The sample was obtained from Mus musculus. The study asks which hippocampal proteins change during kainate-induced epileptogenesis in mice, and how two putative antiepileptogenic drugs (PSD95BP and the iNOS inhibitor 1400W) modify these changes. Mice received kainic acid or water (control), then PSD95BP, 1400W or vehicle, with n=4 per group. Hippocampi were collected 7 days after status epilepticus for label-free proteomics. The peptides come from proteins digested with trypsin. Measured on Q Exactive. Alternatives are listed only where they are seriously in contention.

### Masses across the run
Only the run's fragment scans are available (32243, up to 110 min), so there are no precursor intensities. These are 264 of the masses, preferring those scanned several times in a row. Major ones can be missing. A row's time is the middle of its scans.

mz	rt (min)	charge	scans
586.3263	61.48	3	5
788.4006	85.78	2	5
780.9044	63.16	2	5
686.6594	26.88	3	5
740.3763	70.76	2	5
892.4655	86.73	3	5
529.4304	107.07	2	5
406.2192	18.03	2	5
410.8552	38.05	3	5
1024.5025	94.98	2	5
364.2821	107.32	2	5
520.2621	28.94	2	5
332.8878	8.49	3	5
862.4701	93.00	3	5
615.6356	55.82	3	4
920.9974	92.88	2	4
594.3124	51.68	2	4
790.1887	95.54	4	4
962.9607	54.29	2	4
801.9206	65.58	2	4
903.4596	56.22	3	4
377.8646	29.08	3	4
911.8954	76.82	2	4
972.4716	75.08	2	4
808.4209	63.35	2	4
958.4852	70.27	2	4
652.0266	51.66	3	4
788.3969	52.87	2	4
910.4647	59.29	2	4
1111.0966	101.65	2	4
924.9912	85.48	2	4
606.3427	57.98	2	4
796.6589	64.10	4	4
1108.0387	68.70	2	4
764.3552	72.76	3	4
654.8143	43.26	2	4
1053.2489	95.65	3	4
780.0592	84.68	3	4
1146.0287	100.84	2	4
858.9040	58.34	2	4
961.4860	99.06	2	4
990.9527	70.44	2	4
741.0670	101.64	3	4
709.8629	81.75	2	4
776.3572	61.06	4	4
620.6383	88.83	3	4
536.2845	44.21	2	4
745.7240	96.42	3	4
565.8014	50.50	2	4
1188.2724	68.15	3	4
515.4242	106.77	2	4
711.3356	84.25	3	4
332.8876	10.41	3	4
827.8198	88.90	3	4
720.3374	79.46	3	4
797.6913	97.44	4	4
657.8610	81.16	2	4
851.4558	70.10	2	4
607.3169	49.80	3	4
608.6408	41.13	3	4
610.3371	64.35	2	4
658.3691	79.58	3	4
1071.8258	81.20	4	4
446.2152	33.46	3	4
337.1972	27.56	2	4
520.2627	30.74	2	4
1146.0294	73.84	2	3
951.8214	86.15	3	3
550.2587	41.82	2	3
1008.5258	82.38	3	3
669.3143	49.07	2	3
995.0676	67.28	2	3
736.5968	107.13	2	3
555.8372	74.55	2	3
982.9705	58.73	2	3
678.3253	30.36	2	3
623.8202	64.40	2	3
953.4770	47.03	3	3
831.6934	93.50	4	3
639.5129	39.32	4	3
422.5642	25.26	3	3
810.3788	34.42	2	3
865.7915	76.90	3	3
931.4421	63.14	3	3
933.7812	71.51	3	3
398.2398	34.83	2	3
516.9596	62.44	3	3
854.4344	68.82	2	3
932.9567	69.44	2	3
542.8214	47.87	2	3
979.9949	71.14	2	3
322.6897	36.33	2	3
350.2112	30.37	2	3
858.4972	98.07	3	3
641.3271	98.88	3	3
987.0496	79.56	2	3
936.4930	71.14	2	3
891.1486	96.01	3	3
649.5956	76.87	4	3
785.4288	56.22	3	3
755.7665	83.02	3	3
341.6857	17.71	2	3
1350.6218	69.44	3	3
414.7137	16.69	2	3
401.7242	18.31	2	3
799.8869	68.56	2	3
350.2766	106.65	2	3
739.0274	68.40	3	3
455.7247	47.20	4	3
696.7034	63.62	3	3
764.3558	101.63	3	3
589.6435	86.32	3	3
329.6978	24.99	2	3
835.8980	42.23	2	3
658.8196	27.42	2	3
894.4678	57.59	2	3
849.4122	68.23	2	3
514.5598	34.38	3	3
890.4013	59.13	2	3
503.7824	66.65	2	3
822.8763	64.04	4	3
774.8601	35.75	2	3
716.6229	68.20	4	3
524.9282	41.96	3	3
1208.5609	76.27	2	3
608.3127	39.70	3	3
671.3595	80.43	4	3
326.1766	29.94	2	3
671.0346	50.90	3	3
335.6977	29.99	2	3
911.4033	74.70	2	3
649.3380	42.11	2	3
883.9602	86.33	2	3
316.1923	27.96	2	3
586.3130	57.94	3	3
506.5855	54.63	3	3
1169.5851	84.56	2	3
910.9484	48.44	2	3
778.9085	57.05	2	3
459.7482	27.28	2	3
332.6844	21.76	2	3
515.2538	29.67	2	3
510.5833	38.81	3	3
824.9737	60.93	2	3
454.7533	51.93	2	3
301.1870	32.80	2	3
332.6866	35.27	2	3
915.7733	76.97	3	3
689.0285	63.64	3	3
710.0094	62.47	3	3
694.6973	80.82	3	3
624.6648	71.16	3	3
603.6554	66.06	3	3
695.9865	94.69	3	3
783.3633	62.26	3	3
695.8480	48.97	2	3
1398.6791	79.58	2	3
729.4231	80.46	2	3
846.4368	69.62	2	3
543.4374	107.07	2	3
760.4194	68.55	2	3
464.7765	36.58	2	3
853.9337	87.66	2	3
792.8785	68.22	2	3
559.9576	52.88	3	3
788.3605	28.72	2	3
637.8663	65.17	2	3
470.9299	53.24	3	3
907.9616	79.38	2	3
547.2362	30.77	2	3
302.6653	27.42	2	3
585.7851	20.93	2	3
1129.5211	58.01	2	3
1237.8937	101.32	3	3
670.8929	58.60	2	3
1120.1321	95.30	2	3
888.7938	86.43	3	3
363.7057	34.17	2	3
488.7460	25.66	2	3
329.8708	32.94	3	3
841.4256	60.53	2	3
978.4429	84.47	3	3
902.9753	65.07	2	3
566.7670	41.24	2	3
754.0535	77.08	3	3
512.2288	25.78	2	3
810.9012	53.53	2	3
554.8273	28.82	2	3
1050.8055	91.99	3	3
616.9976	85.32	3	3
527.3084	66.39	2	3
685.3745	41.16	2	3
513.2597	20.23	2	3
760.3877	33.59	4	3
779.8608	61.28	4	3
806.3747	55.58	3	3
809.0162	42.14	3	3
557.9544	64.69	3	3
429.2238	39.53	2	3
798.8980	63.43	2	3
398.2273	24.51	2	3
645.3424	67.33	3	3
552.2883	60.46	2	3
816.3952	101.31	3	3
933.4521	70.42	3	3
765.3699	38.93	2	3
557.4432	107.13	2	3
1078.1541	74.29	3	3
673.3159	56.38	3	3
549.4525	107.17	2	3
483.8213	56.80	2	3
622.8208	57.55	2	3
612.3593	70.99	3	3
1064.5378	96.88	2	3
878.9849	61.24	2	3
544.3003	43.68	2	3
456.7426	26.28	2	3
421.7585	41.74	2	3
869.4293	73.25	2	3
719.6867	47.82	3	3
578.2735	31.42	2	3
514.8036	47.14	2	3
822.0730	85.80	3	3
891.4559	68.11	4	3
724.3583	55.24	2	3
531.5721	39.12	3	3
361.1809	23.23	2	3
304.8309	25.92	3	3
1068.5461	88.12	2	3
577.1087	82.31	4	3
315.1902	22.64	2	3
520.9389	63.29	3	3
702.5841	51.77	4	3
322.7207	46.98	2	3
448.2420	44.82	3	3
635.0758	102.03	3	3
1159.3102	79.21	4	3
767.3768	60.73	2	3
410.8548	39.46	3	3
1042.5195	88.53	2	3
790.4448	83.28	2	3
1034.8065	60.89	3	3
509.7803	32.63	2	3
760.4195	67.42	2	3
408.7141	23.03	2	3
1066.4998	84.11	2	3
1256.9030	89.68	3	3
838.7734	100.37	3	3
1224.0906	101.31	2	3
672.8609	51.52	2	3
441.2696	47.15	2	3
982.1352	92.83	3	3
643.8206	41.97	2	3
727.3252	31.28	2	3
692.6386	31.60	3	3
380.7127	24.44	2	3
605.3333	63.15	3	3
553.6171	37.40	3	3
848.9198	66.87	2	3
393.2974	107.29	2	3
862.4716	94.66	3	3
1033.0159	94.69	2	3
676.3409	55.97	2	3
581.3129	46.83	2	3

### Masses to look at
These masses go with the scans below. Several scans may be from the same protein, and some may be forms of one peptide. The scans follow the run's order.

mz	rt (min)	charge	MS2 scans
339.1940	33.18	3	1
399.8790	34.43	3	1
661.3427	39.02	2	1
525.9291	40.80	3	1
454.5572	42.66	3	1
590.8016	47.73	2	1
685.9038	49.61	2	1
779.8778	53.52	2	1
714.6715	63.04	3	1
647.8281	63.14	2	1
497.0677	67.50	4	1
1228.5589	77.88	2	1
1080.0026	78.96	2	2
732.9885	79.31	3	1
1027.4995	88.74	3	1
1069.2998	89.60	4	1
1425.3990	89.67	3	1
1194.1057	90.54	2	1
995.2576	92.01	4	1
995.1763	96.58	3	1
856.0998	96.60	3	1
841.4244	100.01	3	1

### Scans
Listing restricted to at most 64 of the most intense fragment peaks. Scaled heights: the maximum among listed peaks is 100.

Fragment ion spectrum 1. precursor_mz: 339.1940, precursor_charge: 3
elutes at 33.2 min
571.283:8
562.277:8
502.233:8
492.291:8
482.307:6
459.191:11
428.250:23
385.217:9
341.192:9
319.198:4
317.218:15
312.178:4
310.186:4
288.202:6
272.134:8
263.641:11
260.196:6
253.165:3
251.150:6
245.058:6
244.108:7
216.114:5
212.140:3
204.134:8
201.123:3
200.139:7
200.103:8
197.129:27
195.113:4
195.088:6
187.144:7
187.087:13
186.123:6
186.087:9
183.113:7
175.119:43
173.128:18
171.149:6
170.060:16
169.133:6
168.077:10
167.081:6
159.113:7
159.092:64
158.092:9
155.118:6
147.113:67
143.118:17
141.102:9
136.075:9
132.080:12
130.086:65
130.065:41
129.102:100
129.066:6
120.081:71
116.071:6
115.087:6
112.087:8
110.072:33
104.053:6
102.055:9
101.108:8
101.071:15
Putative peptide: KAQGWQGLK
Conf.: 99%
From: Peptidyl-prolyl cis-trans isomerase D (Ppid, Q9CR16)
Interpreted peaks: Imm-Q = 101.071 | a1 = 101.108 | y1-H2O = 129.102 | y1-NH3 = 130.086 | y1 = 147.113 | Imm-W = 159.092 | y3^2 = 159.113 | b2-NH3 = 183.113 | b2 = 200.139 | y2 = 260.196 | b3-H2O = 310.186 | y3 = 317.218 | b4 = 385.217 | y4-NH3 = 428.250

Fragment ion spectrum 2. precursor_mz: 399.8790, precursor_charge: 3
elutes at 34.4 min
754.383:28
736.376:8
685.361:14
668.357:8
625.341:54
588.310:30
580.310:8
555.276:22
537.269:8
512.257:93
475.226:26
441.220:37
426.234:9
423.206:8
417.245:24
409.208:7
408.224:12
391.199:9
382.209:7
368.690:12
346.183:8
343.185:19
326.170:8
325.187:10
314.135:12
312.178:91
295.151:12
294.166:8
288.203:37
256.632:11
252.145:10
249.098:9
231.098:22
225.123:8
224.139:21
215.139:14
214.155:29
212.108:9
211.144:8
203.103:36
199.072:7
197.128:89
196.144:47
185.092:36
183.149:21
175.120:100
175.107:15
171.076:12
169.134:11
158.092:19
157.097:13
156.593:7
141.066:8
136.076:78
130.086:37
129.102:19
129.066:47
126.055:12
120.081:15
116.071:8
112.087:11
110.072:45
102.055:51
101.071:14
Putative peptide: QITTELAEHR
Conf.: 99%
From: PH and SEC7 domain-containing protein 3 (Psd3, Q2PFD7)
Interpreted peaks: a1 = 101.071 | Imm-E = 102.055 | Imm-H = 110.072 | Imm-R-NH3 = 112.087 | y2^2 = 156.593 | y1-NH3 = 158.092 | TT-CO internal = 175.107 | y1 = 175.120 | TT-H2O internal = 185.092 | IT-H2O internal = 197.128 | TT internal = 203.103 | y3-H2O^2 = 212.108 | a2 = 214.155 | IT internal = 215.139 | b2-H2O = 224.139 | b2-NH3 = 225.123 | TE internal = 231.098 | y4^2 = 256.632 | y2-H2O = 294.166 | y2-NH3 = 295.151 | y2 = 312.178 | b3-H2O = 325.187 | b3-NH3 = 326.170 | y6-H2O^2 = 368.690 | y3-H2O = 423.206 | b4-H2O = 426.234 | y3 = 441.220 | y4 = 512.257 | b5-H2O = 555.276 | y5 = 625.341 | b6-H2O = 668.357 | y6-H2O = 736.376 | y6 = 754.383

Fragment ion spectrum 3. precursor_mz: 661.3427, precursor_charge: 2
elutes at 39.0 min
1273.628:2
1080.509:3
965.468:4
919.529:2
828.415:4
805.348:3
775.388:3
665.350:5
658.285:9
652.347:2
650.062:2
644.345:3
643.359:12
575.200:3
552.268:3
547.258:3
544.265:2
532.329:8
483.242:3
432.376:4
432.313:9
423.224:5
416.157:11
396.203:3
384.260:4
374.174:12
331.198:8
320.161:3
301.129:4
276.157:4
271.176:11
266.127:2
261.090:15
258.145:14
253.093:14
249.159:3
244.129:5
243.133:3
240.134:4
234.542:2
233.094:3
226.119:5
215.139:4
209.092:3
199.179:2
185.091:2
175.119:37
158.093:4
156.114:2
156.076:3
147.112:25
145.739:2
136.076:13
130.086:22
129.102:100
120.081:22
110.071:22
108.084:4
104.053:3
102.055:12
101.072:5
Putative peptide: LKDHYLEFEK
Conf.: 99%
From: PH and SEC7 domain-containing protein 3 (Psd3, Q2PFD7)
Interpreted peaks: Imm-E = 102.055 | Imm-H = 110.071 | Imm-F = 120.081 | y1-H2O = 129.102 | y1-NH3 = 130.086 | Imm-Y = 136.076 | y1 = 147.112 | y2-H2O = 258.145 | y2 = 276.157 | b5-H2O^2 = 320.161 | DHY internal = 416.157 | y3 = 423.224 | y7^2 = 483.242 | y4 = 552.268 | parent-H2O^2 = 652.347 | y5 = 665.350 | y6 = 828.415 | y7 = 965.468 | y8 = 1080.509

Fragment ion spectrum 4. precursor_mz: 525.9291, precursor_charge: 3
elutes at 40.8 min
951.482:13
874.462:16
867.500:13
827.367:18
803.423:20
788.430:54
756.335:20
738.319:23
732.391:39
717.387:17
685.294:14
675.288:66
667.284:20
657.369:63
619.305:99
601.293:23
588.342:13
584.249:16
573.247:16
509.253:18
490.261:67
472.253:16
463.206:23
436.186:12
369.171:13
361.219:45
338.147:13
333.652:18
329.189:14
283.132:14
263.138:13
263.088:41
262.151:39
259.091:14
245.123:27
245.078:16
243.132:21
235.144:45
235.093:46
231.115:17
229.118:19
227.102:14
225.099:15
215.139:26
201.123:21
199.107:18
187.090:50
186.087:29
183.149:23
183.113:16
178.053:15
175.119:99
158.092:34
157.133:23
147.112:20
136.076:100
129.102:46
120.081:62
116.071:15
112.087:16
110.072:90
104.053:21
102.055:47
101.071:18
Putative peptide: QFSHTTAALEEVSR
Conf.: 99%
From: Reticulon-3 (Rtn3, Q9ES97)
Interpreted peaks: a1 = 101.071 | Imm-E = 102.055 | Imm-H = 110.072 | Imm-R-NH3 = 112.087 | Imm-F = 120.081 | y1-NH3 = 158.092 | y1 = 175.119 | y2-NH3 = 245.123 | y2 = 262.151 | y3 = 361.219 | y4-H2O = 472.253 | y4 = 490.261 | b5-NH3 = 584.249 | y5-H2O = 601.293 | y5 = 619.305 | b6-NH3 = 685.294 | y6 = 732.391 | b7-NH3 = 756.335 | y7 = 803.423 | b8-NH3 = 827.367 | y8 = 874.462

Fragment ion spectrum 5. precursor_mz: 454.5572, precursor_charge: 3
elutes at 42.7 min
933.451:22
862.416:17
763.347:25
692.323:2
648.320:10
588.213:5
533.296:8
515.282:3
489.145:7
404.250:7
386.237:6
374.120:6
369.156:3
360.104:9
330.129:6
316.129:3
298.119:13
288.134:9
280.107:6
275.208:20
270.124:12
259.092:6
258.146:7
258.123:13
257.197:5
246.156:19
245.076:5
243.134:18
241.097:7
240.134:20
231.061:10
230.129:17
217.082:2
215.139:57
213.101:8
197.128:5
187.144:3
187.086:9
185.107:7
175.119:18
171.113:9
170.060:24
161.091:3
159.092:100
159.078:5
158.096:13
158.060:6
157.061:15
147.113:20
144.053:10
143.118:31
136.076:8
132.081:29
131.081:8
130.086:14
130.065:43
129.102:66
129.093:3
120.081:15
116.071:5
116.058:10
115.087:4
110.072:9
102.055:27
Putative peptide: LEWAVDDEEKK
Conf.: 99%
From: PH and SEC7 domain-containing protein 3 (Psd3, Q2PFD7)
Interpreted peaks: Imm-E = 102.055 | y1-H2O = 129.102 | y1-NH3 = 130.086 | y1 = 147.113 | Imm-W = 159.092 | a2 = 215.139 | b2 = 243.134 | y2-H2O = 257.197 | y4-H2O^2 = 258.146 | y2 = 275.208 | VDD internal = 330.129 | DDE internal = 360.104 | DEE internal = 374.120 | y3-H2O = 386.237 | y3 = 404.250 | DDEE internal = 489.145 | y4-H2O = 515.282 | y4 = 533.296 | y5 = 648.320 | y6 = 763.347 | y7 = 862.416 | y8 = 933.451

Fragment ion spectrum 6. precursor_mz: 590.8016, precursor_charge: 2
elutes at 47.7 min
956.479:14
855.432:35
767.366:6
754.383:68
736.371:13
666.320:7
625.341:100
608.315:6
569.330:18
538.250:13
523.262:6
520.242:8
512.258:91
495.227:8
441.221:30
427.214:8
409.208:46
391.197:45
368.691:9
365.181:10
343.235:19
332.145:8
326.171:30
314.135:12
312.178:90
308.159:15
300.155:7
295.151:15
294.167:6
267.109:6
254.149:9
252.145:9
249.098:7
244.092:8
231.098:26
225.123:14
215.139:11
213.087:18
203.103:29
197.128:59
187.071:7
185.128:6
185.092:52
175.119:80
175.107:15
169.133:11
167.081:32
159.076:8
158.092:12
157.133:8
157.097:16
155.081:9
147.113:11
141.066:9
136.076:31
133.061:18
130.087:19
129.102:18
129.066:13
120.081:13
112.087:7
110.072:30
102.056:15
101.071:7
Relative to scan 2, this peptide measures about 17.03 Da lighter. Shared peaks include scan 2's y1, y2, y3, y4, y5 and y6.
Putative peptide: [-17.0265]-QITTELAEHR
Conf.: 99%
From: PH and SEC7 domain-containing protein 3 (Psd3, Q2PFD7)
Interpreted peaks: Imm-Q = 101.071 | Imm-E = 102.056 | Imm-H = 110.072 | Imm-R-NH3 = 112.087 | LA-CO internal = 157.133 | y1-NH3 = 158.092 | TT-CO internal = 175.107 | y1 = 175.119 | TT-H2O internal = 185.092 | LA internal = 185.128 | a2 = 197.128 | TT internal = 203.103 | TE-H2O internal = 213.087 | IT internal = 215.139 | b2 = 225.123 | TE internal = 231.098 | EH-H2O internal = 249.098 | EH internal = 267.109 | y2-H2O = 294.167 | y2-NH3 = 295.151 | b3-H2O = 308.159 | y2 = 312.178 | TTE-H2O internal = 314.135 | b3 = 326.171 | TTE internal = 332.145 | y6-H2O^2 = 368.691 | b4-H2O = 409.208 | b4 = 427.214 | y3 = 441.221 | y4-NH3 = 495.227 | y4 = 512.258 | b5-H2O = 538.250 | y5-NH3 = 608.315 | y5 = 625.341 | y6-H2O = 736.371 | y6 = 754.383 | y7 = 855.432 | y8 = 956.479

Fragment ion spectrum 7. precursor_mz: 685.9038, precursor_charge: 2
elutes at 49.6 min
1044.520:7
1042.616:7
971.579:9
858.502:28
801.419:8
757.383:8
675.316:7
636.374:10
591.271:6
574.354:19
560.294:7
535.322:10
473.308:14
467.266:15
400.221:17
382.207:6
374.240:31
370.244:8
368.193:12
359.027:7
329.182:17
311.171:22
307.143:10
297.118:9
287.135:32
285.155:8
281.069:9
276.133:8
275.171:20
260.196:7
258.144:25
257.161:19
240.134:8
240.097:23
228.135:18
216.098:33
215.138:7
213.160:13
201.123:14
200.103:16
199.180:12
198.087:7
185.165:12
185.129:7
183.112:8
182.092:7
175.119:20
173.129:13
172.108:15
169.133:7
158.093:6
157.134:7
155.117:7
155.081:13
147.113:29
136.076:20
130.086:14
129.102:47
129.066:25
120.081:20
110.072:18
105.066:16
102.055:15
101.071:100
Putative peptide: LSQALGNITVVQK
Conf.: 99%
From: ATP-dependent (S)-NAD(P)H-hydrate dehydratase (Naxd, Q9CZ42)
Interpreted peaks: Imm-Q = 101.071 | y1-H2O = 129.102 | y1-NH3 = 130.086 | y1 = 147.113 | a2 = 173.129 | b2-H2O = 183.112 | b2 = 201.123 | y2-H2O = 257.161 | y2-NH3 = 258.144 | y2 = 275.171 | LGN internal = 285.155 | SQA internal = 287.135 | b3-H2O = 311.171 | b3 = 329.182 | y3 = 374.240 | b4-H2O = 382.207 | b4 = 400.221 | y4 = 473.308 | y5 = 574.354 | y8 = 858.502 | y9 = 971.579 | y10 = 1042.616

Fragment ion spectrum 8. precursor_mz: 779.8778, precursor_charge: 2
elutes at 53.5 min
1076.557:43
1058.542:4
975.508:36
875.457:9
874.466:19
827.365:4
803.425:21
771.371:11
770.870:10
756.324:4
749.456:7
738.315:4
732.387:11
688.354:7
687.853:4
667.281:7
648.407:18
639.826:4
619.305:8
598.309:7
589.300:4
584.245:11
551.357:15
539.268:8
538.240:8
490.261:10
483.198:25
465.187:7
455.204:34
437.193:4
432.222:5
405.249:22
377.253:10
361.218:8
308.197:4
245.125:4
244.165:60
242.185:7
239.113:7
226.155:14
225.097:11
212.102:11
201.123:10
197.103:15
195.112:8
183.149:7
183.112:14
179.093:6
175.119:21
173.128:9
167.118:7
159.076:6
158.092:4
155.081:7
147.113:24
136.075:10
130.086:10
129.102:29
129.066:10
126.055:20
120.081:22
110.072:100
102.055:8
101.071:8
Compared with scan 4, the neutral mass is about 17.02 Da lighter. The peaks in common include scan 4's y1, y3, y4, y5, y6, y7 and y8.
Putative peptide: [-17.0265]-QFSHTTAALEEVSR
Conf.: 99%
From: Reticulon-3 (Rtn3, Q9ES97)
Interpreted peaks: Imm-Q = 101.071 | Imm-E = 102.055 | Imm-H = 110.072 | Imm-F = 120.081 | y1-NH3 = 158.092 | y1 = 175.119 | SH-CO internal = 197.103 | SH internal = 225.097 | HT internal = 239.113 | y2-NH3 = 245.125 | y3 = 361.218 | a4 = 455.204 | b4-H2O = 465.187 | b4 = 483.198 | y4 = 490.261 | b5 = 584.245 | y11-H2O^2 = 598.309 | y5 = 619.305 | b6-H2O = 667.281 | y6 = 732.387 | b7-H2O = 738.315 | b7 = 756.324 | parent-H2O^2 = 770.870 | parent-NH3^2 = 771.371 | y7 = 803.425 | b8 = 827.365 | y8 = 874.466 | y9 = 975.508 | y10-H2O = 1058.542 | y10 = 1076.557

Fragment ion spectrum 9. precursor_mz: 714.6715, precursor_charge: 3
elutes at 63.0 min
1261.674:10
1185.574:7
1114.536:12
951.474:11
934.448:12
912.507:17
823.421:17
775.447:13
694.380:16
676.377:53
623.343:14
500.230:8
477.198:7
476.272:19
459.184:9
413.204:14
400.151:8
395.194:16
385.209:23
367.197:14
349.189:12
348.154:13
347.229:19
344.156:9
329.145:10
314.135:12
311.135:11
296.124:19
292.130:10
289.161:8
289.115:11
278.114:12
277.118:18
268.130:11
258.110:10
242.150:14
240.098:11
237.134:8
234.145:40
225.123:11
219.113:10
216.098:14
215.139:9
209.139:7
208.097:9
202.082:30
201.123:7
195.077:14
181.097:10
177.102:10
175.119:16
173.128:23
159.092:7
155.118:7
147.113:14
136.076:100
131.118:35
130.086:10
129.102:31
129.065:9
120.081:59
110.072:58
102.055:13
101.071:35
Putative peptide: [-17.0265]-QTTVSNSQQAYQEAFEISK
Conf.: 99%
From: 14-3-3 protein beta/alpha (Ywhab, Q9CQV8)
Interpreted peaks: Imm-Q = 101.071 | Imm-E = 102.055 | Imm-F = 120.081 | y1-H2O = 129.102 | y1-NH3 = 130.086 | Imm-Y = 136.076 | y1 = 147.113 | TV-CO internal = 173.128 | b2-H2O = 195.077 | TV internal = 201.123 | SN internal = 202.082 | SQ internal = 216.098 | AF internal = 219.113 | y2 = 234.145 | QE-H2O internal = 240.098 | QE internal = 258.110 | FE internal = 277.118 | SNS internal = 289.115 | YQ internal = 292.130 | b3-H2O = 296.124 | QEA-H2O internal = 311.135 | b3 = 314.135 | QEA internal = 329.145 | SQQ internal = 344.156 | y3 = 347.229 | EAF internal = 348.154 | a4 = 385.209 | b4-H2O = 395.194 | b4 = 413.204 | y4 = 476.272 | EAFE internal = 477.198 | b5 = 500.230 | y5 = 623.343 | y6 = 694.380 | y7 = 823.421 | y8-NH3 = 934.448 | y8 = 951.474 | y9 = 1114.536 | y10 = 1185.574

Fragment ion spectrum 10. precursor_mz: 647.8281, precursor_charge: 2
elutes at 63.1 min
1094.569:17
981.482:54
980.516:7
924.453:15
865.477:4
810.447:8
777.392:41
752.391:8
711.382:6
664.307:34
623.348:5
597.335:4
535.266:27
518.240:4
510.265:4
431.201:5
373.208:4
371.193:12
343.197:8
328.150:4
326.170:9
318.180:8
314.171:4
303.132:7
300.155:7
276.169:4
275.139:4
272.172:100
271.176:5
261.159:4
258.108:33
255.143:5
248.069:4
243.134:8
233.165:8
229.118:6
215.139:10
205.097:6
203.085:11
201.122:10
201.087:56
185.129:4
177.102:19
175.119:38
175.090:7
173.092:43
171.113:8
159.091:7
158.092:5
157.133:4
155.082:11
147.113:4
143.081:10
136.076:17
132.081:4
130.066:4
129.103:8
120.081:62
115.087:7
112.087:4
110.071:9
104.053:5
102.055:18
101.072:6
Putative peptide: AELGFLESC[+57.0215]LR
Conf.: 99%
From: Geranylgeranyl transferase type-2 subunit alpha (Rabggta, Q9JHK4)
Interpreted peaks: Imm-E = 102.055 | Imm-R-NH3 = 112.087 | Imm-F = 120.081 | y1-NH3 = 158.092 | LG internal = 171.113 | a2 = 173.092 | y1 = 175.119 | GF-CO internal = 177.102 | b2 = 201.087 | GF internal = 205.097 | EL-CO internal = 215.139 | FL-CO internal = 233.165 | EL internal = 243.134 | SC[+57.0215] internal = 248.069 | FL internal = 261.159 | y2-NH3 = 271.176 | ELG internal = 300.155 | b3 = 314.171 | LGF internal = 318.180 | a4 = 343.197 | b4 = 371.193 | y4-NH3 = 518.240 | y4 = 535.266 | y5 = 664.307 | y6 = 777.392 | y7 = 924.453 | y8 = 981.482 | y9 = 1094.569
Probably mixed in: MALDIEIATYR (2+, m/z 648.34): b2 = 203.085 | y4 = 510.265 | y5 = 623.348 | y6 = 752.391 | y7 = 865.477

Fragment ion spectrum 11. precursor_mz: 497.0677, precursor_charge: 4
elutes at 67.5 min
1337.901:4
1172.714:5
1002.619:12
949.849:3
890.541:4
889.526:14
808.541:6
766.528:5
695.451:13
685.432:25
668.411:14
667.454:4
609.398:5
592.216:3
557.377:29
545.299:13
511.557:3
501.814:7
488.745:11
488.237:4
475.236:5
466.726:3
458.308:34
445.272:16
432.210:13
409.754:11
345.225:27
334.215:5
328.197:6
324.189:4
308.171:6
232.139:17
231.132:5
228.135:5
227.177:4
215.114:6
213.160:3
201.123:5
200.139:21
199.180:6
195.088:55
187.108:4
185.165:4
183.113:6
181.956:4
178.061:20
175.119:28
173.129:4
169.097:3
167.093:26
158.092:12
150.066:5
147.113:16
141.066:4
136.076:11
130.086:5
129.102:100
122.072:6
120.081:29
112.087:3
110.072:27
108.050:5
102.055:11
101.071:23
Putative peptide: GHLLGRLAAIVAKQVLLGR
Conf.: 99%
From: Large ribosomal subunit protein uL13 (Rpl13a, P19253)
Interpreted peaks: Imm-Q = 101.071 | Imm-H = 110.072 | Imm-R-NH3 = 112.087 | y1-NH3 = 158.092 | a2 = 167.093 | y1 = 175.119 | IV-CO internal = 185.165 | b2 = 195.088 | LL-CO internal = 199.180 | AK internal = 200.139 | IV internal = 213.160 | y2-NH3 = 215.114 | LL internal = 227.177 | QV internal = 228.135 | y2 = 232.139 | b3 = 308.171 | y3-NH3 = 328.197 | y3 = 345.225 | b8^2 = 409.754 | b9^2 = 445.272 | y4 = 458.308 | b10^2 = 501.814 | y5 = 557.377 | y6-NH3 = 668.411 | y6 = 685.432 | b9 = 889.526 | b10 = 1002.619 | b12 = 1172.714

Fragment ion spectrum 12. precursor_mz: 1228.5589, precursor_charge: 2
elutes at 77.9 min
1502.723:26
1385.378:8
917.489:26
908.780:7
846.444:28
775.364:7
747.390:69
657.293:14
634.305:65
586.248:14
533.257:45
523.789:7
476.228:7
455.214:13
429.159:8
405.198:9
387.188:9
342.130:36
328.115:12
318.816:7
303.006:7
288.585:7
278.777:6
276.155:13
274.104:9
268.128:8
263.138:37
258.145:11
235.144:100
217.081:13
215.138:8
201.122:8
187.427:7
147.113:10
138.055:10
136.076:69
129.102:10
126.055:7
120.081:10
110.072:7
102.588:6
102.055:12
Putative peptide: YVEDTDGSSPEDLMAVLTGAEEK
Conf.: 99%
From: Reticulon-3 (Rtn3, Q9ES97)
Interpreted peaks: Imm-E = 102.055 | y1-H2O = 129.102 | Imm-Y = 136.076 | y1 = 147.113 | LT internal = 215.138 | DT internal = 217.081 | a2 = 235.144 | y2-H2O = 258.145 | b2 = 263.138 | TDG internal = 274.104 | y2 = 276.155 | PED internal = 342.130 | y3-H2O = 387.188 | y3 = 405.198 | SPED internal = 429.159 | PEDL internal = 455.214 | y4 = 476.228 | y5 = 533.257 | y6 = 634.305 | PEDLMA internal = 657.293 | y7 = 747.390 | y8 = 846.444 | y9 = 917.489 | y14 = 1502.723

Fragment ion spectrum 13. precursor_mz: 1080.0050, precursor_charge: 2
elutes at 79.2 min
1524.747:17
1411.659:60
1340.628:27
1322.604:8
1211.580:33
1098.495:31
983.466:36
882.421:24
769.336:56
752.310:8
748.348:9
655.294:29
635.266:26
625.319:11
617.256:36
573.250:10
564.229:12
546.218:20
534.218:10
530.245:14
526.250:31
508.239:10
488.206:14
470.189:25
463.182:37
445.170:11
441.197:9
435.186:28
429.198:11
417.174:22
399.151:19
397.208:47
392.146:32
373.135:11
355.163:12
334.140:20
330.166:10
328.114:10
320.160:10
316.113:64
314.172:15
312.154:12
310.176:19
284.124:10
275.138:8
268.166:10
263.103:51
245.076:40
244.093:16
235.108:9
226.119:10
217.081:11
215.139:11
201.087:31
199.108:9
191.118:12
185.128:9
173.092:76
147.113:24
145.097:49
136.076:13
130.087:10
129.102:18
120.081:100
Putative peptide: TAFDEAIAELDTLNEESYK
Conf.: 99%
From: 14-3-3 protein beta/alpha (Ywhab, Q9CQV8)
Interpreted peaks: Imm-F = 120.081 | y1-H2O = 129.102 | y1-NH3 = 130.087 | Imm-Y = 136.076 | a2 = 145.097 | y1 = 147.113 | b2 = 173.092 | AI internal = 185.128 | EA internal = 201.087 | TL internal = 215.139 | DT internal = 217.081 | FD-CO internal = 235.108 | NE internal = 244.093 | DE internal = 245.076 | FD internal = 263.103 | y2 = 310.176 | LDT-H2O internal = 312.154 | EAI internal = 314.172 | DEA internal = 316.113 | b3 = 320.160 | LDT internal = 330.166 | AFD internal = 334.140 | NEE internal = 373.135 | FDE internal = 392.146 | y3 = 397.208 | b4-H2O = 417.174 | DEAI internal = 429.198 | b4 = 435.186 | AFDE internal = 463.182 | y4-H2O = 508.239 | y4 = 526.250 | b5-H2O = 546.218 | b5 = 564.229 | b6-H2O = 617.256 | b6 = 635.266 | y5 = 655.294 | b7 = 748.348 | y6-NH3 = 752.310 | y6 = 769.336 | y7 = 882.421 | y8 = 983.466 | y9 = 1098.495 | y10 = 1211.580 | y11-H2O = 1322.604 | y11 = 1340.628 | y12 = 1411.659 | y13 = 1524.747

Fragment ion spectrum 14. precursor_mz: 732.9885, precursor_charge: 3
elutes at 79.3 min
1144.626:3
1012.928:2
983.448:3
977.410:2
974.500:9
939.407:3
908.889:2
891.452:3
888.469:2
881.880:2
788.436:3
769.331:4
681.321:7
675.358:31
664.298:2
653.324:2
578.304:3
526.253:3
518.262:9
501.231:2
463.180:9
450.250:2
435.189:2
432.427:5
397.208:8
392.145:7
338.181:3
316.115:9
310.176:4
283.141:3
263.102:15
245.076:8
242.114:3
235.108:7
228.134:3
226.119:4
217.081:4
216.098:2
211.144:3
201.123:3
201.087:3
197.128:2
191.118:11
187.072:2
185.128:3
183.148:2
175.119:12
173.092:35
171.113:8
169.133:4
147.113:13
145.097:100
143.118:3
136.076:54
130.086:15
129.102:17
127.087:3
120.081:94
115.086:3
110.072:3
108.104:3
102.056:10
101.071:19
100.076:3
Putative peptide: TAFDEAIAELDTLNEESYK and a calcium ion in place of two protons (+37.947 Da), position not fixed by the fragments
Conf.: 40%
Other candidates: another sequence or form (60%)
From: 14-3-3 protein beta/alpha (Ywhab, Q9CQV8), if the peptide is right
Interpreted peaks: Imm-E = 102.056 | Imm-F = 120.081 | y1-H2O = 129.102 | y1-NH3 = 130.086 | Imm-Y = 136.076 | a2 = 145.097 | y1 = 147.113 | b2 = 173.092 | AI internal = 185.128 | AE internal = 201.087 | DT internal = 217.081 | LN internal = 228.134 | FD-CO internal = 235.108 | FD internal = 263.102 | y2 = 310.176 | y3 = 397.208 | b4 = 435.189 | y4 = 526.253 | y6 = 769.331 | y15^2 = 881.880 | y16^2 = 939.407 | y17^2 = 1012.928

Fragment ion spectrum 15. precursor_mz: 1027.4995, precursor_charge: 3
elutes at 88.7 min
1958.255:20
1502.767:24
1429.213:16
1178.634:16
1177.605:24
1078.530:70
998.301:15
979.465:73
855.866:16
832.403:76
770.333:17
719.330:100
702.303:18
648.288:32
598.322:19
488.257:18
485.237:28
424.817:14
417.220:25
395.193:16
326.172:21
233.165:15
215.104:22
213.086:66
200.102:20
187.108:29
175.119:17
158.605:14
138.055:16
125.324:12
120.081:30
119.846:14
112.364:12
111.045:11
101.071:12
Putative peptide: DVAQALSFEDQIC[+57.0215]TPDLVVFLAC[+57.0215]ANQR
Conf.: 99%
From: Adenylate kinase isoenzyme 5 (Ak5, Q920P5)
Interpreted peaks: Imm-Q = 101.071 | Imm-F = 120.081 | y1 = 175.119 | a2 = 187.108 | AQ internal = 200.102 | PD internal = 213.086 | b2 = 215.104 | PDL internal = 326.172 | y3 = 417.220 | b5 = 485.237 | y4 = 488.257 | b6 = 598.322 | y5 = 648.288 | y6-NH3 = 702.303 | y6 = 719.330 | y7 = 832.403 | y8 = 979.465 | y9 = 1078.530 | y10 = 1177.605 | y13 = 1502.767

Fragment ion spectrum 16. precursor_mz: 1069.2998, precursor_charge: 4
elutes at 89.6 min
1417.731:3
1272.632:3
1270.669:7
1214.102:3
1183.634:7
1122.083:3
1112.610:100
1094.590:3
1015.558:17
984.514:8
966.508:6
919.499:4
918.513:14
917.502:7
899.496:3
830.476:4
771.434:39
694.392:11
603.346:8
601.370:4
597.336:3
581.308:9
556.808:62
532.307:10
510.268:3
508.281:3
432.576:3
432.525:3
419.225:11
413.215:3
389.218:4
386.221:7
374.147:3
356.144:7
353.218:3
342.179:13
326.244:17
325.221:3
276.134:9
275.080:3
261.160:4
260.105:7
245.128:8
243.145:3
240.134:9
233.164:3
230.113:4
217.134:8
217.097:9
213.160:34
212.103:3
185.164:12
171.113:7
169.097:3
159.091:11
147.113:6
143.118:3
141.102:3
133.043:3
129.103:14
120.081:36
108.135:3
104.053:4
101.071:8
Putative peptide: VLLFQTQSPEEMQGWINKINC[+57.0215]VAAVFSAPPFPAAIGSQK
Conf.: 90%
From: PH and SEC7 domain-containing protein 3 (Psd3, Q2PFD7)
Interpreted peaks: Imm-Q = 101.071 | Imm-M = 104.053 | Imm-F = 120.081 | y1-H2O = 129.103 | Imm-C(cam) = 133.043 | AP-CO internal = 141.102 | VA-CO internal = 143.118 | y1 = 147.113 | Imm-W = 159.091 | AP internal = 169.097 | VA internal = 171.113 | a2 = 185.164 | QT-H2O internal = 212.103 | b2 = 213.160 | PF-CO internal = 217.134 | QT internal = 230.113 | LF-CO internal = 233.164 | PAA internal = 240.134 | NK internal = 243.145 | PF internal = 245.128 | MQ internal = 260.105 | LF internal = 261.160 | NC[+57.0215] internal = 275.080 | FQ internal = 276.134 | b3 = 326.244 | PPF internal = 342.179 | PAAI internal = 353.218 | PEE internal = 356.144 | NC[+57.0215]V internal = 374.147 | y8^2 = 386.221 | LFQ internal = 389.218 | APPF internal = 413.215 | y4 = 419.225 | y10^2 = 508.281 | PPFPA internal = 510.268 | y5 = 532.307 | y11^2 = 556.808 | PPFPAA internal = 581.308 | PFPAAI internal = 597.336 | b5 = 601.370 | y6 = 603.346 | y8 = 771.434 | b7 = 830.476 | b8-H2O = 899.496 | b8 = 917.502 | y9 = 918.513 | y10 = 1015.558 | y11-H2O = 1094.590 | y11 = 1112.610 | b19^2 = 1122.083 | y12 = 1183.634 | y13 = 1270.669 | b11 = 1272.632 | y14 = 1417.731

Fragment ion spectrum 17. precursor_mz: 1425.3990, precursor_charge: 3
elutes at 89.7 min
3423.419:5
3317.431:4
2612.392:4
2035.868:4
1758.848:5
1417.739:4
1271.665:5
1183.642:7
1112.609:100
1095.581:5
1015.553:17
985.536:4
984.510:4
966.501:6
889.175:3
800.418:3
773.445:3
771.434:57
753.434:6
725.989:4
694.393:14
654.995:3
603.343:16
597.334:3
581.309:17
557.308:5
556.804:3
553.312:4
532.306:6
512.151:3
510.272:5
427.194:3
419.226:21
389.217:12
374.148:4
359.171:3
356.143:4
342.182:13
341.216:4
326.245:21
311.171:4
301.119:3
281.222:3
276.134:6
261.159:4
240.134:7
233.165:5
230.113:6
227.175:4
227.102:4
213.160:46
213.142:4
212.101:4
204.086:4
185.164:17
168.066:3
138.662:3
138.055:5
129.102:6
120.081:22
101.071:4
The same neutral mass as scan 16, in a different charge state and at about the same time. Recurring here: scan 16's y5, y6, y8, y10, y11, y11^2, y12 and y14.
Putative peptide: VLLFQTQSPEEMQGWINKINC[+57.0215]VAAVFSAPPFPAAIGSQK
Conf.: 90%
From: PH and SEC7 domain-containing protein 3 (Psd3, Q2PFD7)
Interpreted peaks: Imm-Q = 101.071 | Imm-F = 120.081 | y1-H2O = 129.102 | a2 = 185.164 | QT-H2O internal = 212.101 | b2 = 213.160 | PE internal = 227.102 | LL internal = 227.175 | QT internal = 230.113 | LF-CO internal = 233.165 | PAA internal = 240.134 | LF internal = 261.159 | FQ internal = 276.134 | b3 = 326.245 | VAAV internal = 341.216 | PPF internal = 342.182 | PEE internal = 356.143 | NC[+57.0215]V internal = 374.148 | LFQ internal = 389.217 | y4 = 419.226 | PPFPA internal = 510.272 | y5 = 532.306 | y11^2 = 556.804 | PPFPAA internal = 581.309 | PFPAAI internal = 597.334 | y6 = 603.343 | y8 = 771.434 | y10 = 1015.553 | y11-NH3 = 1095.581 | y11 = 1112.609 | y12 = 1183.642 | y14 = 1417.739

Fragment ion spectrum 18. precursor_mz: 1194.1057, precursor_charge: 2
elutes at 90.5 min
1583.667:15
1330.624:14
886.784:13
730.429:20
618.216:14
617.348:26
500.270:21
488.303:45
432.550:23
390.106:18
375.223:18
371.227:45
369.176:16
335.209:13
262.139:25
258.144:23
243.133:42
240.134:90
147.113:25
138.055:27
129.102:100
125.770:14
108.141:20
Putative peptide: EKIEAELQDIC[+57.0215]NDVLELLDK
Conf.: 90%
From: 14-3-3 protein beta/alpha (Ywhab, Q9CQV8)
Interpreted peaks: y1-H2O = 129.102 | y1 = 147.113 | b2-H2O = 240.134 | IE internal = 243.133 | b2 = 258.144 | y2 = 262.139 | b3 = 371.227 | y3 = 375.223 | C[+57.0215]ND internal = 390.106 | y4 = 488.303 | b4 = 500.270 | y5 = 617.348 | y6 = 730.429

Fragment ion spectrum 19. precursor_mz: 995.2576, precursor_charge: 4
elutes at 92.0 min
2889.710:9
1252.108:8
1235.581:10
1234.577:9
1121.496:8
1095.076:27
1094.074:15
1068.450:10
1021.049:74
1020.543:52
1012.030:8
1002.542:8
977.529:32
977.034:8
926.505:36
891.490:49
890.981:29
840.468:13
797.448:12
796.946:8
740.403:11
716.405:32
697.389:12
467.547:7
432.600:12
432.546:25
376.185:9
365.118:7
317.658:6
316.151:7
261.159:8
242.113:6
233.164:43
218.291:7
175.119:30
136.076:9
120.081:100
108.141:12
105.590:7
Putative peptide: LFDQFFGEHLLESDLFSTATSLSPFYLRPPSFLR
Conf.: 90%
From: Alpha-crystallin B chain (Cryab, P23927)
Interpreted peaks: Imm-F = 120.081 | Imm-Y = 136.076 | y1 = 175.119 | a2 = 233.164 | b2 = 261.159 | SDL internal = 316.151 | b3 = 376.185 | y6 = 716.405 | y12^2 = 740.403 | y13^2 = 796.946 | y13^2 M+1 = 797.448 | y14^2 = 840.468 | y15^2 = 890.981 | y15^2 M+1 = 891.490 | y16^2 = 926.505 | y17^2 = 977.034 | y18-NH3^2 = 1012.030 | y18^2 = 1020.543 | y18^2 M+1 = 1021.049 | y19^2 = 1094.074 | b9 = 1121.496 | b10 = 1234.577 | b10 M+1 = 1235.581

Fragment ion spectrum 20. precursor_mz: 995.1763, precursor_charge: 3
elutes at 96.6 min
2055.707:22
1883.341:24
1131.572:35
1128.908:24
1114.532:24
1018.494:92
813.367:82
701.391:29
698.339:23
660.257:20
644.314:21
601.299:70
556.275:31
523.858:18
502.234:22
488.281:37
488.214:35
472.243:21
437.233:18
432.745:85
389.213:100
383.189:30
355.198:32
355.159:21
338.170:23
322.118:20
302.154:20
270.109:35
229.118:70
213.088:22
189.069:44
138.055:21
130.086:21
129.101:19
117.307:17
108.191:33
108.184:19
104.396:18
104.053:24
Putative peptide: GMVEALPDGLSVEDILNVLGMENVVNQK
Conf.: 90%
From: Secretogranin-2 (Scg2, Q03517)
Interpreted peaks: Imm-M = 104.053 | y1-H2O = 129.101 | y1-NH3 = 130.086 | b2 = 189.069 | PD internal = 213.088 | VE internal = 229.118 | PDG internal = 270.109 | LGM internal = 302.154 | LPDG internal = 383.189 | y3 = 389.213 | b5 = 488.214 | y4 = 488.281 | b6 = 601.299 | y6 = 701.391 | y9 = 1018.494 | y10 = 1131.572

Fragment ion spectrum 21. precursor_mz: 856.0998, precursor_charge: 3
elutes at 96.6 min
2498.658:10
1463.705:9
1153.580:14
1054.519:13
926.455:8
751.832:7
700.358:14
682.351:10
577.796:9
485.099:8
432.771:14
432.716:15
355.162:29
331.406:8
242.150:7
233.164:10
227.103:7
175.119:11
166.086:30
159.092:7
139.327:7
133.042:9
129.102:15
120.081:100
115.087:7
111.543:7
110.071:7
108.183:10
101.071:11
Putative peptide: KVNAEGTPEQVFLQLC[+57.0215]TAIDSVF
Conf.: 60%
Other candidates: another sequence or form (40%)
From: Adenylate kinase isoenzyme 5 (Ak5, Q920P5), if the peptide is right
Interpreted peaks: Imm-Q = 101.071 | Imm-F = 120.081 | Imm-C(cam) = 133.042 | y1 = 166.086 | PE internal = 227.103 | LQ internal = 242.150 | PEQ internal = 355.162 | b7-H2O = 682.351 | b7 = 700.358 | b9 = 926.455 | b10 = 1054.519 | b11 = 1153.580

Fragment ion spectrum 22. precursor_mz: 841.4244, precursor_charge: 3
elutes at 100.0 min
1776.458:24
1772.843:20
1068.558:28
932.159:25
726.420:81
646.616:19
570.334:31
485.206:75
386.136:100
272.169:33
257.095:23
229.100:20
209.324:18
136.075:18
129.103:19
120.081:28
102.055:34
Putative peptide: C[+39.9949]LEVLQASDNVLENLDGVANLPR
Conf.: 40%
Other candidates: another sequence or form (60%)
From: Geranylgeranyl transferase type-2 subunit alpha (Rabggta, Q9JHK4), if the peptide is right
Interpreted peaks: Imm-E = 102.055 | a2 = 229.100 | b2 = 257.095 | y2 = 272.169 | b3 = 386.136 | b4 = 485.206 | y5 = 570.334 | y7 = 726.420

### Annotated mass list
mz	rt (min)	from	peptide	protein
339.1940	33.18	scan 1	KAQGWQGLK	Ppid
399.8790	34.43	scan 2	QITTELAEHR	Psd3
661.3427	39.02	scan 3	LKDHYLEFEK	Psd3
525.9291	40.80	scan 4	QFSHTTAALEEVSR	Rtn3
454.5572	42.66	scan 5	LEWAVDDEEKK	Psd3
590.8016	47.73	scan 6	[-17.0265]-QITTELAEHR	Psd3
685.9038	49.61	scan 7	LSQALGNITVVQK	Naxd
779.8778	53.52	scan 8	[-17.0265]-QFSHTTAALEEVSR	Rtn3
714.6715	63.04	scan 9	[-17.0265]-QTTVSNSQQAYQEAFEISK	Ywhab
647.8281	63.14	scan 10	AELGFLESC[+57.0215]LR	Rabggta
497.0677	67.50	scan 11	GHLLGRLAAIVAKQVLLGR	Rpl13a
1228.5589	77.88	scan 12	YVEDTDGSSPEDLMAVLTGAEEK	Rtn3
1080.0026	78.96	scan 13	TAFDEAIAELDTLNEESYK	Ywhab
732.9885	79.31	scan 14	TAFDEAIAELDTLNEESYK + a calcium ion in place of two protons (+37.947 Da) (site open) (only a guess)	Ywhab, if the peptide is right
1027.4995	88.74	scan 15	DVAQALSFEDQIC[+57.0215]TPDLVVFLAC[+57.0215]ANQR	Ak5
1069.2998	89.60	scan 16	VLLFQTQSPEEMQGWINKINC[+57.0215]VAAVFSAPPFPAAIGSQK	Psd3
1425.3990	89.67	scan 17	VLLFQTQSPEEMQGWINKINC[+57.0215]VAAVFSAPPFPAAIGSQK	Psd3
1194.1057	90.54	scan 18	EKIEAELQDIC[+57.0215]NDVLELLDK	Ywhab
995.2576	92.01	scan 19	LFDQFFGEHLLESDLFSTATSLSPFYLRPPSFLR	Cryab
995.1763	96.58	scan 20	GMVEALPDGLSVEDILNVLGMENVVNQK	Scg2
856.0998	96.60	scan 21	KVNAEGTPEQVFLQLC[+57.0215]TAIDSVF (uncertain)	Ak5, if the peptide is right
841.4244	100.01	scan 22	C[+39.9949]LEVLQASDNVLENLDGVANLPR (only a guess)	Rabggta, if the peptide is right

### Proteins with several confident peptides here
- Scans 2, 3, 5, 6, 16 and 17: 4 peptides of PH and SEC7 domain-containing protein 3 (Psd3, Q2PFD7). These scans cover residues 725-735, 864-902, 931-940 and 958-967 of its 1037 residues.
- Scans 4, 8 and 12: 2 peptides of Reticulon-3 (Rtn3, Q9ES97). These scans cover residues 301-314 and 589-611 of its 964 residues.
- Scans 9, 13 and 18: 3 peptides of 14-3-3 protein beta/alpha (Ywhab, Q9CQV8). These scans cover residues 86-105, 141-159 and 196-214 of its 246 residues. Scan 14 may belong here too.